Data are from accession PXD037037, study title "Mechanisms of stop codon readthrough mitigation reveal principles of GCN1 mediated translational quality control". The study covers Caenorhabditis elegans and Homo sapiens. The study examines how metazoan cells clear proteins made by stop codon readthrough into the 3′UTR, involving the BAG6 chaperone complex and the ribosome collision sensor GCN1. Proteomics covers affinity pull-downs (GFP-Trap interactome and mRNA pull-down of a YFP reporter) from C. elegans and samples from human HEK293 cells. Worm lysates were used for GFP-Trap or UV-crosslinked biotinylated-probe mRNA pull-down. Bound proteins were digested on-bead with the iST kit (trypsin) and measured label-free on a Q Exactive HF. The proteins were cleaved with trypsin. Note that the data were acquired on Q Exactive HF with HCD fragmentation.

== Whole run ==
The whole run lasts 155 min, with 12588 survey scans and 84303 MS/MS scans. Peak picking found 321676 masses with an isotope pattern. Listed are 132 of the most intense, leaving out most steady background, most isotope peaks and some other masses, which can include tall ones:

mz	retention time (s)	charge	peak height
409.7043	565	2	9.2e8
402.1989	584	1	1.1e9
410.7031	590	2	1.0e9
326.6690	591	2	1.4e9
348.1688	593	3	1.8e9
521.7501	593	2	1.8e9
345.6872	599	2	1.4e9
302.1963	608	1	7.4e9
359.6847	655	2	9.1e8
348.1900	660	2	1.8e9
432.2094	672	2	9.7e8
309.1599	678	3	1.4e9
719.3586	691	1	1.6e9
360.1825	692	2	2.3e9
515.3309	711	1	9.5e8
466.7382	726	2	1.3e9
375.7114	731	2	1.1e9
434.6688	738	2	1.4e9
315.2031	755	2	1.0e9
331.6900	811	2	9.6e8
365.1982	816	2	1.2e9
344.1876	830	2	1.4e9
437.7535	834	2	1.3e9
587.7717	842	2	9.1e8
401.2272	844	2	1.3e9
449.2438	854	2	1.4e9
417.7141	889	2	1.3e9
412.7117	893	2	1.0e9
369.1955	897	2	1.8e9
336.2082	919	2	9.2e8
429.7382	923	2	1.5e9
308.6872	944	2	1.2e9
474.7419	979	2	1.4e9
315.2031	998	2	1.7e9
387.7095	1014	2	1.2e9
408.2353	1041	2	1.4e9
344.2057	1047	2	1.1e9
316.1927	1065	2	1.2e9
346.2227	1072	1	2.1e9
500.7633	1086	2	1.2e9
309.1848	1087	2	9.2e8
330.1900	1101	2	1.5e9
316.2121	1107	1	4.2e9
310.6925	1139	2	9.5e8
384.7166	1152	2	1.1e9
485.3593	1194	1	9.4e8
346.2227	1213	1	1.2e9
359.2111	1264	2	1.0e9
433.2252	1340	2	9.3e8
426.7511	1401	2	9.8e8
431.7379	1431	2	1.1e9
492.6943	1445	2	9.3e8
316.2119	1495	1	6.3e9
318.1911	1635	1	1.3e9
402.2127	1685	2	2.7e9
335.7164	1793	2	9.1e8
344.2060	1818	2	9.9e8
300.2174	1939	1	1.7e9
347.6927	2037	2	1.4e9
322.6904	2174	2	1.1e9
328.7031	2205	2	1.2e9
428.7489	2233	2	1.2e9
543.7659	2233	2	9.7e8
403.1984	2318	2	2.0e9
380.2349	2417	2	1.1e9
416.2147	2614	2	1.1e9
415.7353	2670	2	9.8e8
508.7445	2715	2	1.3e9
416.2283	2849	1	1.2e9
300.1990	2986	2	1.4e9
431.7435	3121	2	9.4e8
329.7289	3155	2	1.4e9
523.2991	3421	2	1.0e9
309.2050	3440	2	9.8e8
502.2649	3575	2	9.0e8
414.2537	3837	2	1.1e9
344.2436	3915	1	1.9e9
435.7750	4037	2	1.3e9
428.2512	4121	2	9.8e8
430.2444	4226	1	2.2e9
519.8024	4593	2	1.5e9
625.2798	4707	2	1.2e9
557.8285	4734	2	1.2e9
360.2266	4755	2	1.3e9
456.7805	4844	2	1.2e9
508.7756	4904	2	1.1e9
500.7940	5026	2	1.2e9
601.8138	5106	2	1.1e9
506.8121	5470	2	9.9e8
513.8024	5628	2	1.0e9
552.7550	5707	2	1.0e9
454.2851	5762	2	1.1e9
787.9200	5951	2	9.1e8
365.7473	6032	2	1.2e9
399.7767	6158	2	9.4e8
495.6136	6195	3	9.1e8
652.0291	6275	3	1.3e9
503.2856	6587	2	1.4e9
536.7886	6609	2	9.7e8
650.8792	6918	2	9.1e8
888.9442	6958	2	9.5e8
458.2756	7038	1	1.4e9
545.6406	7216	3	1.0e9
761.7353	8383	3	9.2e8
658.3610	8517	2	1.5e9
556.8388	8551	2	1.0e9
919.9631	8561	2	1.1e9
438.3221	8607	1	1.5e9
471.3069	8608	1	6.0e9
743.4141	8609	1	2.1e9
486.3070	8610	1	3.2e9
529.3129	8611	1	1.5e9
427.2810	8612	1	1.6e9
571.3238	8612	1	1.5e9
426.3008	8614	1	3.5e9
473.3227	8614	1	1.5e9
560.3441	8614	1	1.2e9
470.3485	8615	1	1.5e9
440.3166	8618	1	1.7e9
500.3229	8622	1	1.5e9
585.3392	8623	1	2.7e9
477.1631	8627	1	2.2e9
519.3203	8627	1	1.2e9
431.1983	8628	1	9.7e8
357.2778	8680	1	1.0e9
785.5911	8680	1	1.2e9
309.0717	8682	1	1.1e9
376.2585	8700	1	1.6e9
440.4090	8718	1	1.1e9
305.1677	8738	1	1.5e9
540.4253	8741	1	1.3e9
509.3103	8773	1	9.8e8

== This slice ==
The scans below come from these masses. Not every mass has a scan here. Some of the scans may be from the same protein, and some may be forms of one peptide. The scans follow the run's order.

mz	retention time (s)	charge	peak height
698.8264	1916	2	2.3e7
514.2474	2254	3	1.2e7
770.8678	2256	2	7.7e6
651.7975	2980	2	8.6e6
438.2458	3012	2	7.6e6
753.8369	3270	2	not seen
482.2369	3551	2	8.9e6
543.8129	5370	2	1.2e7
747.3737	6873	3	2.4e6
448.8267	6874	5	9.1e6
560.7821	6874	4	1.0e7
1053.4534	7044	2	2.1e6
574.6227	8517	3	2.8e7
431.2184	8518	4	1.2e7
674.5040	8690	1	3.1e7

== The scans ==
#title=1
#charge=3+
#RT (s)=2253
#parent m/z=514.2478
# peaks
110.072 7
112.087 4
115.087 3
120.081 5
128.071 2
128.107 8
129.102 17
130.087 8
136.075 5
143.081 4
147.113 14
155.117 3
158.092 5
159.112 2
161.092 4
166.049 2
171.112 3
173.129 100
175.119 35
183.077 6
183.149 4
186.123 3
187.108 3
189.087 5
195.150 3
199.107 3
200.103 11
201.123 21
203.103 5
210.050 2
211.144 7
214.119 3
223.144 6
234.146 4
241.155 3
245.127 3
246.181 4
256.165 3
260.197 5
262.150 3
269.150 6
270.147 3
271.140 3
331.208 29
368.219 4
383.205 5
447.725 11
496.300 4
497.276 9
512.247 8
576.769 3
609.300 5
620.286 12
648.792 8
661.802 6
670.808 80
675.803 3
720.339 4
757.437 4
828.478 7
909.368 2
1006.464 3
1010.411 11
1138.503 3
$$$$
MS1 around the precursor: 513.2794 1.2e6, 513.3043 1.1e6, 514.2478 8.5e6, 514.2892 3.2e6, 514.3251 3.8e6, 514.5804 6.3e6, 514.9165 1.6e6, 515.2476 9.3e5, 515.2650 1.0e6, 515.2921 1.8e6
Interpreted peaks: 175.119 y1 +R, 331.208 y3 +GV, 609.300 y5 +YD, 383.205 y6++ +R, 447.725 y7++ +E, 512.247 y8++ +E, 576.769 y9++ +E, 620.286 y10++ +S, 670.808 y11++ +T, 720.339 y12++ +V, 201.123 b2 +TV, 158.092 y1-NH3, 1006.464 y8-NH3, 661.802 y11-H2O++, 173.129 a2, 161.092 internal-TS-CO, 189.087 internal-TS, 112.087 imm. R-NH3, 136.075 imm. Y
Peptide candidates: {"TVTSEEERYDGVR": "99%"}
Protein: Putative choline-phosphate cytidylyltransferase (pcyt-1, P49583)

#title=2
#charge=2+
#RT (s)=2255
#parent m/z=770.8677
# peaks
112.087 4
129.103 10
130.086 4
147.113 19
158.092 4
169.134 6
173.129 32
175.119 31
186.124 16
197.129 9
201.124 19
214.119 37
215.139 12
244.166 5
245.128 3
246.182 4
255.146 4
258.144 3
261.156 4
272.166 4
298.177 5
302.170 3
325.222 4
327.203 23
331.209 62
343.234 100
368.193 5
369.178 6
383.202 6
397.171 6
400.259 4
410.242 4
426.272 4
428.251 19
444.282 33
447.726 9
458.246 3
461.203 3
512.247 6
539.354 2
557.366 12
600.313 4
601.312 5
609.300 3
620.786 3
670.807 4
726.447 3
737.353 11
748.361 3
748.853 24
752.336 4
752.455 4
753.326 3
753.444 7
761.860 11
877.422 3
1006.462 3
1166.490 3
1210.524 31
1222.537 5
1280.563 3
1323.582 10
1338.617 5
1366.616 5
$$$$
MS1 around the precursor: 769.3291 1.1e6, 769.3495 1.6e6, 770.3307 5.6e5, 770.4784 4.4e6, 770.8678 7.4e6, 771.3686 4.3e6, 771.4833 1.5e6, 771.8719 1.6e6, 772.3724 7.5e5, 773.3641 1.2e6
The same neutral mass as scan 1, at another charge and at about the same time. Recurring here: scan 1's b2, y1, y3, y5, y6++, y7++, y8++ and y11++.
Interpreted peaks: 175.119 y1 +R, 331.209 y3 +GV, 609.300 y5 +YD, 383.202 y6++ +R, 447.726 y7++ +E, 512.247 y8++ +E, 670.807 y11++ +TSE, 201.124 b2 +TV, 302.170 b3 +T, 1210.524 b10, 1366.616 b12 +GV, 158.092 y1-NH3, 877.422 y7-NH3, 1006.462 y8-NH3, 1222.537 y10-NH3, 1323.582 y11-NH3, 173.129 a2, 1338.617 a12, 761.860 p-H2O++, 112.087 imm. R-NH3
Peptide candidates: {"TVTSEEERYDGVR": "99%"}
Protein: Putative choline-phosphate cytidylyltransferase (pcyt-1, P49583)

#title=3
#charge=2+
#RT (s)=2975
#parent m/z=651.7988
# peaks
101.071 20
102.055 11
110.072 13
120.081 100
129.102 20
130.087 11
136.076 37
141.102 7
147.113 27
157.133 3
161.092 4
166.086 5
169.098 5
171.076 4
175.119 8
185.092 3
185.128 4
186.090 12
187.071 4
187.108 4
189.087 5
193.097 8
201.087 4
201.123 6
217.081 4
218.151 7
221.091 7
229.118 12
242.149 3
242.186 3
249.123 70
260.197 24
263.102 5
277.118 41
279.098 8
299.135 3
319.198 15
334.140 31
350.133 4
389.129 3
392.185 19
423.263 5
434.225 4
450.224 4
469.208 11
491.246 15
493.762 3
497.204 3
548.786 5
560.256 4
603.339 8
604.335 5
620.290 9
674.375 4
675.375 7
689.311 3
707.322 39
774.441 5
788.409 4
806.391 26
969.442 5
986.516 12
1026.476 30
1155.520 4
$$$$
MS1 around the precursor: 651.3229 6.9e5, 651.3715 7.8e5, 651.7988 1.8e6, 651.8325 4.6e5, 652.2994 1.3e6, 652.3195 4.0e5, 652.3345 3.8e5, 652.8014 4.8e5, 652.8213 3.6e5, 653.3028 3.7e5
Interpreted peaks: 147.113 y1 +K, 218.151 y2 +A, 319.198 y3 +T, 434.225 y4 +D, 491.246 y5 +G, 620.290 y6 +E, 707.322 y7 +S, 806.391 y8 +V, 1026.476 y10 +GY, 1155.520 y11 +E, 277.118 b2 +FE, 334.140 b3 +G, 497.204 b4 +Y, 129.102 y1-H2O, 130.087 y1-NH3, 201.123 y2-NH3, 689.311 y7-H2O, 249.123 a2, 469.208 a4, 169.098 internal-VS-H2O, 187.071 internal-EG, 187.108 internal-VS, 189.087 internal-SE-CO, 193.097 internal-GY-CO, 217.081 internal-SE, 221.091 internal-GY, 350.133 internal-EGY, 389.129 internal-SEGD, 102.055 imm. E, 120.081 imm. F, 136.076 imm. Y
Peptide candidates: {"FEGYVSEGDTAK": "99%"}
Protein: Very long-chain fatty acid transport protein (acs-22, Q18916)

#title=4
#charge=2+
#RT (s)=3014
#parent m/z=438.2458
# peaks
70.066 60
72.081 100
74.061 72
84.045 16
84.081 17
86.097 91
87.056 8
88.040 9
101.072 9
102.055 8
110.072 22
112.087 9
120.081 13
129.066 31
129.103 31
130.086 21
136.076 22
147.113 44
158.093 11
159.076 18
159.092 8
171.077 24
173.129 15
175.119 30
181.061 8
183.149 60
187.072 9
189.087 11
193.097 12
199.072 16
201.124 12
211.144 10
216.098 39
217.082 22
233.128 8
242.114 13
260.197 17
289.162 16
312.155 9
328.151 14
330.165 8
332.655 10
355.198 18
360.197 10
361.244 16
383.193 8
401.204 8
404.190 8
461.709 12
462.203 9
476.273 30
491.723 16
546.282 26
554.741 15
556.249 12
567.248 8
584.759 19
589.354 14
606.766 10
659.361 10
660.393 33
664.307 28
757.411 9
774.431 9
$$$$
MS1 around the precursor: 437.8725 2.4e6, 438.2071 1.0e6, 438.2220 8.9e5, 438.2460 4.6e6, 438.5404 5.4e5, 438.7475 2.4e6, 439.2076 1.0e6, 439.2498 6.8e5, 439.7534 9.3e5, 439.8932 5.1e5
Interpreted peaks: 147.113 y1 +K, 260.197 y2 +L, 361.244 y3 +T, 476.273 y4 +D, 589.354 y5 +L, 660.393 y6 +A, 774.431 y7 +N, 216.098 b2 +TN, 129.103 y1-H2O, 130.086 y1-NH3, 757.411 y7-NH3, 199.072 b2-NH3, 383.193 b4-NH3, 74.061 a1, 312.155 internal-LDT-H2O, 330.165 internal-LDT, 401.204 internal-ALDT, 84.081 imm. K-NH3, 86.097 imm. L/I, 87.056 imm. N, 88.040 imm. D
Peptide candidates: {"TNALDTLK": "99%"}
Protein: DeHydrogenases, Short chain (CELE_F32A5.8, Q95QH4)

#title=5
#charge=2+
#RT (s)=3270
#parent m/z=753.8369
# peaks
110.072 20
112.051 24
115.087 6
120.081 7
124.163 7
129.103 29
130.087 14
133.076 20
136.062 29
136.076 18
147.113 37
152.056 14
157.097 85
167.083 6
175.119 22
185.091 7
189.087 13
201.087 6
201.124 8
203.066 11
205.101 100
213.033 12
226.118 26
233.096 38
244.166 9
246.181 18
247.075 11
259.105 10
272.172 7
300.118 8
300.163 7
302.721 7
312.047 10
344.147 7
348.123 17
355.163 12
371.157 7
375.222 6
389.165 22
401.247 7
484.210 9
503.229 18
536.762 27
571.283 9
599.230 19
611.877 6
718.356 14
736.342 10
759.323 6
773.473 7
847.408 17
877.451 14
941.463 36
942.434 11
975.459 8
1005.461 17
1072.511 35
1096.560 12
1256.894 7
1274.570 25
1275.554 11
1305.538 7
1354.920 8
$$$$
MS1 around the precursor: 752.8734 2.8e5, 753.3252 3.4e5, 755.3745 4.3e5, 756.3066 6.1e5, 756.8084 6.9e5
Interpreted peaks: 147.113 y1 +K, 246.181 y2 +V, 375.222 y3 +E, 718.356 y6 +EDV, 847.408 y7 +E, 975.459 y8 +Q, 1072.511 y9 +P, 536.762 y9++, 1274.570 y11 +DS, 233.096 b2 +TM, 348.123 b3 +D, 129.103 y1-H2O, 130.087 y1-NH3, 571.283 y10-H2O++, 205.101 a2, 300.118 internal-DSP, 344.147 internal-EDV, 355.163 internal-PQE, 599.230 internal-PQEED
Peptide candidates: {"TMDSPQEEDVEVK": "99%"}
Protein: Putative choline-phosphate cytidylyltransferase (pcyt-1, P49583)

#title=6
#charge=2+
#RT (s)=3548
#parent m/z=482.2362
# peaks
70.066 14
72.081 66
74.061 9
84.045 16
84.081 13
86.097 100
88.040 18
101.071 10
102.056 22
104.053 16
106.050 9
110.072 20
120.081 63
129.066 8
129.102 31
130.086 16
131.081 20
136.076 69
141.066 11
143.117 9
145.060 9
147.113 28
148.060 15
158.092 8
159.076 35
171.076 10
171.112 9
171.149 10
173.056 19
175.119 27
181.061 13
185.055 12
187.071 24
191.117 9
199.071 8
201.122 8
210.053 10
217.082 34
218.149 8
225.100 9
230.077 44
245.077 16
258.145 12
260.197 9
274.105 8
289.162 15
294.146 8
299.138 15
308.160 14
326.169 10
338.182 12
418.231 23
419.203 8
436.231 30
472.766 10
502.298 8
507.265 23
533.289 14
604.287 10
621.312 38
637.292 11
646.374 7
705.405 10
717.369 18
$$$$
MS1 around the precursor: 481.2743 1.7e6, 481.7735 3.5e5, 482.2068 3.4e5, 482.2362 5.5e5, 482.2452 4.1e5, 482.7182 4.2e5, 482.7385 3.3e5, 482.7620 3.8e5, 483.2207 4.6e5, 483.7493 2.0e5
Interpreted peaks: 175.119 y1 +R, 289.162 y3 +GG, 436.231 y4 +F, 507.265 y5 +A, 621.312 y6 +N, 173.056 b2 +DG, 230.077 b3 +G, 158.092 y1-NH3, 419.203 y4-NH3, 604.287 y6-NH3, 717.369 y7-NH3, 88.040 a1, 145.060 a2, 86.097 imm. L/I, 120.081 imm. F
Peptide candidates: {"DGGLNAFGGR": "99%"}
Protein: Putative choline-phosphate cytidylyltransferase (pcyt-1, P49583)

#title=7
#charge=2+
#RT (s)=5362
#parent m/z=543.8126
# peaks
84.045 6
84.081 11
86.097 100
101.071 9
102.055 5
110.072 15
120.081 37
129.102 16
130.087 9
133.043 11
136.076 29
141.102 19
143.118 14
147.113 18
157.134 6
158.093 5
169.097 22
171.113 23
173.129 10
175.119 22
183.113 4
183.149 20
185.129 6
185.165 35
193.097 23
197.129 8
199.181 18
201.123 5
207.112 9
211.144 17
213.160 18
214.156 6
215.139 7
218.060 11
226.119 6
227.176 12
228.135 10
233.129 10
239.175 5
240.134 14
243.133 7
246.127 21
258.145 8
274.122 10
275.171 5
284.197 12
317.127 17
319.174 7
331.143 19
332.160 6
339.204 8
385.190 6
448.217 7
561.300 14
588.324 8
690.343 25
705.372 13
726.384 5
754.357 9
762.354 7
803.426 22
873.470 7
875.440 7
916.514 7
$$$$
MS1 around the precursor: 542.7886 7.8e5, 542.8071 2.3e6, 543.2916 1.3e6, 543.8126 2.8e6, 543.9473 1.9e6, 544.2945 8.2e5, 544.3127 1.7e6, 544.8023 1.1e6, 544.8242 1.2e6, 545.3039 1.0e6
Interpreted peaks: 175.119 y1 +R, 319.174 y3 +SG, 448.217 y4 +E, 561.300 y5 +I, 690.343 y6 +E, 803.426 y7 +I, 916.514 y8 +I, 171.113 b2 +VA, 284.197 b3 +I, 158.093 y1-NH3, 143.118 a2, 84.045 imm. E-H2O, 86.097 imm. L/I, 102.055 imm. E
Peptide candidates: {"VAIIEIESGR": "99%"}
Protein: Very long-chain fatty acid transport protein (acs-22, Q18916)

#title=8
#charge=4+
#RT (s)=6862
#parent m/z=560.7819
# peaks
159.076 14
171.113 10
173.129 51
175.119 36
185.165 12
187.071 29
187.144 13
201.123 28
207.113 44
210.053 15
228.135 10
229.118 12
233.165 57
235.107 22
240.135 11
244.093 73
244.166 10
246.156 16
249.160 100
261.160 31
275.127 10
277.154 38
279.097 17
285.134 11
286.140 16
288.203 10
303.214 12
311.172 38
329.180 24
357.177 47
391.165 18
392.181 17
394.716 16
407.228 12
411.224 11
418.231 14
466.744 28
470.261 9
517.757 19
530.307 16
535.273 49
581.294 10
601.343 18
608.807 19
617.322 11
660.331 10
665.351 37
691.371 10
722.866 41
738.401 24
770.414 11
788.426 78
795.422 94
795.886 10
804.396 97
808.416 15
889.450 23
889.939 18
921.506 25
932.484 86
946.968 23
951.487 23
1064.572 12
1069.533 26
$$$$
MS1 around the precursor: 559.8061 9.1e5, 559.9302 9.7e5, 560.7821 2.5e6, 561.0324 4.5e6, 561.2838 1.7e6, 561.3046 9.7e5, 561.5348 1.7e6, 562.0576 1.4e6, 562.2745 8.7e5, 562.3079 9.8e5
Interpreted peaks: 175.119 y1 +R, 288.203 y2 +L, 530.307 y4 +NQ, 601.343 y5 +A, 738.401 y6 +H, 795.422 y7 +G, 932.484 y8 +H, 466.744 y8++, 1069.533 y9 +H, 535.273 y9++, 608.807 y10++ +F, 665.351 y11++ +L, 722.866 y12++ +D, 804.396 y13++ +Y, 889.450 y15++ +GI, 946.968 y16++ +D, 277.154 b2 +IY, 795.886 y13-NH3++, 249.160 a2, 159.076 internal-AD-CO, 171.113 internal-GI, 187.071 internal-AD, 201.123 internal-DL-CO, 207.113 internal-YA-CO, 229.118 internal-DL, 233.165 internal-LF-CO, 235.107 internal-YA, 244.093 internal-ADG, 261.160 internal-LF, 275.127 internal-HH, 279.097 internal-YD, 285.134 internal-FH, 286.140 internal-DGI, 357.177 internal-ADGI, 392.181 internal-IYD
Peptide candidates: {"IYADGIYDLFHHGHANQLR": "99%"}
Protein: Putative choline-phosphate cytidylyltransferase (pcyt-1, P49583)

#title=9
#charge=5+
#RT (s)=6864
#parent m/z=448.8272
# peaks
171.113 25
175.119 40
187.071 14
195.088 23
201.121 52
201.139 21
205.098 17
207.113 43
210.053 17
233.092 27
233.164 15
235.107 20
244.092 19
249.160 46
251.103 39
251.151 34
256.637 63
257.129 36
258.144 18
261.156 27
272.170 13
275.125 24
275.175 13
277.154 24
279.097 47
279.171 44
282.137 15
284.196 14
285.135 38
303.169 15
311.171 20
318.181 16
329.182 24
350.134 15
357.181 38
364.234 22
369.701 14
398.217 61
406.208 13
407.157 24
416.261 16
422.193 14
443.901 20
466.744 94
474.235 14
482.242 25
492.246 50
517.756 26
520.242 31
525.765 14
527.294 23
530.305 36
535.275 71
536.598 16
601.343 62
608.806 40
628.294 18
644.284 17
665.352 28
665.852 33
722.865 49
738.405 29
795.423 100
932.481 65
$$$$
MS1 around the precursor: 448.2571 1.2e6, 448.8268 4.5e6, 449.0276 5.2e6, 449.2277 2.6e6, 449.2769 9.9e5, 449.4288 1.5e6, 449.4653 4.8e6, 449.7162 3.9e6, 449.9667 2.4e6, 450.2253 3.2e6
Same neutral mass as scan 8, at another charge and at about the same time. Shared peaks include scan 8's y6, y7, y8, y8++, y9++, y10++, y11++ and y12++.
Interpreted peaks: 175.119 y1 +R, 416.261 y3 +QL, 530.305 y4 +N, 601.343 y5 +A, 738.405 y6 +H, 369.701 y6++, 795.423 y7 +G, 398.217 y7++, 932.481 y8 +H, 466.744 y8++, 535.275 y9++ +H, 357.181 y9+++, 608.806 y10++ +F, 406.208 y10+++, 665.352 y11++ +L, 443.901 y11+++, 722.865 y12++ +D, 482.242 y12+++, 536.598 y13+++ +Y, 277.154 b2 +IY, 520.242 b5 +ADG, 249.160 a2, 492.246 a5, 171.113 internal-GI, 187.071 internal-AD, 195.088 internal-HG, 207.113 internal-YA-CO, 235.107 internal-YA, 244.092 internal-ADG, 251.103 internal-YD-CO, 275.125 internal-HH, 279.097 internal-YD, 285.135 internal-FH, 350.134 internal-YAD, 407.157 internal-YADG, 422.193 internal-FHH, 665.852 y11++ M+1
Peptide candidates: {"IYADGIYDLFHHGHANQLR": "99%"}
Protein: Putative choline-phosphate cytidylyltransferase (pcyt-1, P49583)

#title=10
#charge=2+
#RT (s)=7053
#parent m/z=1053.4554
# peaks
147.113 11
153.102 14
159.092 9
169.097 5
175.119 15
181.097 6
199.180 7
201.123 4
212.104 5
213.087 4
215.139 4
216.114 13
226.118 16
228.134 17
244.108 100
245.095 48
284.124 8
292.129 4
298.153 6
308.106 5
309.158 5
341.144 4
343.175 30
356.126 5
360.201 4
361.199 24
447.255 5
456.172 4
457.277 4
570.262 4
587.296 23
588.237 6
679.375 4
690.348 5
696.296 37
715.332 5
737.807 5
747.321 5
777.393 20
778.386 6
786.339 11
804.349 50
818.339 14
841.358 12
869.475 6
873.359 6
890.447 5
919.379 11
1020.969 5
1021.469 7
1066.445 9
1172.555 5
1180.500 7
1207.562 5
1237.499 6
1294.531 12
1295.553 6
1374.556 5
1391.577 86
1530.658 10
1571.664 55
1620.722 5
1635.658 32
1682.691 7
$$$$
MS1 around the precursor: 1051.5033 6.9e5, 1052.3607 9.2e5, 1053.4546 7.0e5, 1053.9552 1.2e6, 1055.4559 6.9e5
Interpreted peaks: 175.119 y1 +R, 361.199 y2 +W, 587.296 y4 +PE, 747.321 y5 +C(cam), 804.349 y6 +G, 919.379 y7 +D, 1066.445 y8 +F, 1180.500 y9 +N, 1237.499 y10 +G, 1294.531 y11 +G, 1391.577 y12 +P, 696.296 y12++, 1635.658 y14 +PM(ox), 818.339 y14++, 244.108 b2 +GW, 343.175 b3 +V, 715.332 b6 +QPM(ox), 570.262 y4-NH3, 786.339 y6-H2O, 1374.556 y12-NH3, 1571.664 y14-CH4SO, 873.359 y15-H2O++, 216.114 a2, 212.104 internal-PGG, 226.118 internal-QP, 228.134 internal-VQ, 245.095 internal-PM(ox), 159.092 imm. W
Peptide candidates: {"GWVQPM(ox)PGGNFDGC(cam)PEWR": "99%"}
Protein: GRAM domain-containing protein (C18B2.4, Q18075)

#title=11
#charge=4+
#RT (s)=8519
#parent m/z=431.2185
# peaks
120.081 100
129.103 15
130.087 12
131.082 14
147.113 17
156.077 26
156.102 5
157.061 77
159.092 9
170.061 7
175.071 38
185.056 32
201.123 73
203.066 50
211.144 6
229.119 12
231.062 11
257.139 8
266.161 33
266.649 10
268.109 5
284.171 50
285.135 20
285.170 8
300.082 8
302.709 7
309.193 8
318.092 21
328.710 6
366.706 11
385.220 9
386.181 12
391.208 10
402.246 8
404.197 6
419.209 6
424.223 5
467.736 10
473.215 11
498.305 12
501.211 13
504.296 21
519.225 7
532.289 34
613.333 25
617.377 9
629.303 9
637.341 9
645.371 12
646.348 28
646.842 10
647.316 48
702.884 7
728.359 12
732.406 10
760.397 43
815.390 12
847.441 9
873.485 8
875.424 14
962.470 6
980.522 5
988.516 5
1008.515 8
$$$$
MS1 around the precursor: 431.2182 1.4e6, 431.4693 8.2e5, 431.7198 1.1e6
Interpreted peaks: 147.113 y1 +K, 284.171 y2 +H, 532.289 y4 +TF, 266.649 y4++, 647.316 y5 +D, 760.397 y6 +I, 646.348 y10++, 702.884 y11++ +I, 203.066 b2 +SD, 318.092 b3 +D, 815.390 b7, 962.470 b8 +F, 129.103 y1-H2O, 130.087 y1-NH3, 266.161 y2-H2O, 629.303 y5-H2O, 637.341 y10-H2O++, 185.056 b2-H2O, 300.082 b3-H2O, 473.215 b8-NH3++, 175.071 a2, 201.123 internal-DI-CO, 229.119 internal-DI, 231.062 internal-DD, 257.139 internal-FH-CO, 285.135 internal-FH, 385.220 internal-IRD, 386.181 internal-TFH, 498.305 internal-DIIR, 501.211 internal-DTFH, 120.081 imm. F
Peptide candidates: {"SDDIIRDFIDTFHK": "99%"}
Protein: Putative choline-phosphate cytidylyltransferase (pcyt-1, P49583)

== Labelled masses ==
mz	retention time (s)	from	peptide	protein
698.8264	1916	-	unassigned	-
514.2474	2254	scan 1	TVTSEEERYDGVR	pcyt-1
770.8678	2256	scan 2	TVTSEEERYDGVR	pcyt-1
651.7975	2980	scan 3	FEGYVSEGDTAK	acs-22
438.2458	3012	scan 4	TNALDTLK	DeHydrogenases, Short chain (Q95QH4)
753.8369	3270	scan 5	TMDSPQEEDVEVK	pcyt-1
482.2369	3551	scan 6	DGGLNAFGGR	pcyt-1
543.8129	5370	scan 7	VAIIEIESGR	acs-22
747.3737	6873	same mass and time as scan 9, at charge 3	IYADGIYDLFHHGHANQLR	pcyt-1
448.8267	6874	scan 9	IYADGIYDLFHHGHANQLR	pcyt-1
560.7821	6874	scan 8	IYADGIYDLFHHGHANQLR	pcyt-1
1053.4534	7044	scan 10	GWVQPM(ox)PGGNFDGC(cam)PEWR	C18B2.4
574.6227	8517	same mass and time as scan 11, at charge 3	SDDIIRDFIDTFHK	pcyt-1
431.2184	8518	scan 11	SDDIIRDFIDTFHK	pcyt-1
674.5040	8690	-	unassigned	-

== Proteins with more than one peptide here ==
- Scans 1, 2, 5, 6, 8, 9 and 11: 5 peptides of Putative choline-phosphate cytidylyltransferase (pcyt-1, P49583). These scans cover residues 15-27, 83-101, 129-141 and 268-291 of its 362 residues.
- Scans 3 and 7: 2 peptides of Very long-chain fatty acid transport protein (acs-22, Q18916). These scans cover residues 97-106 and 467-478 of its 655 residues.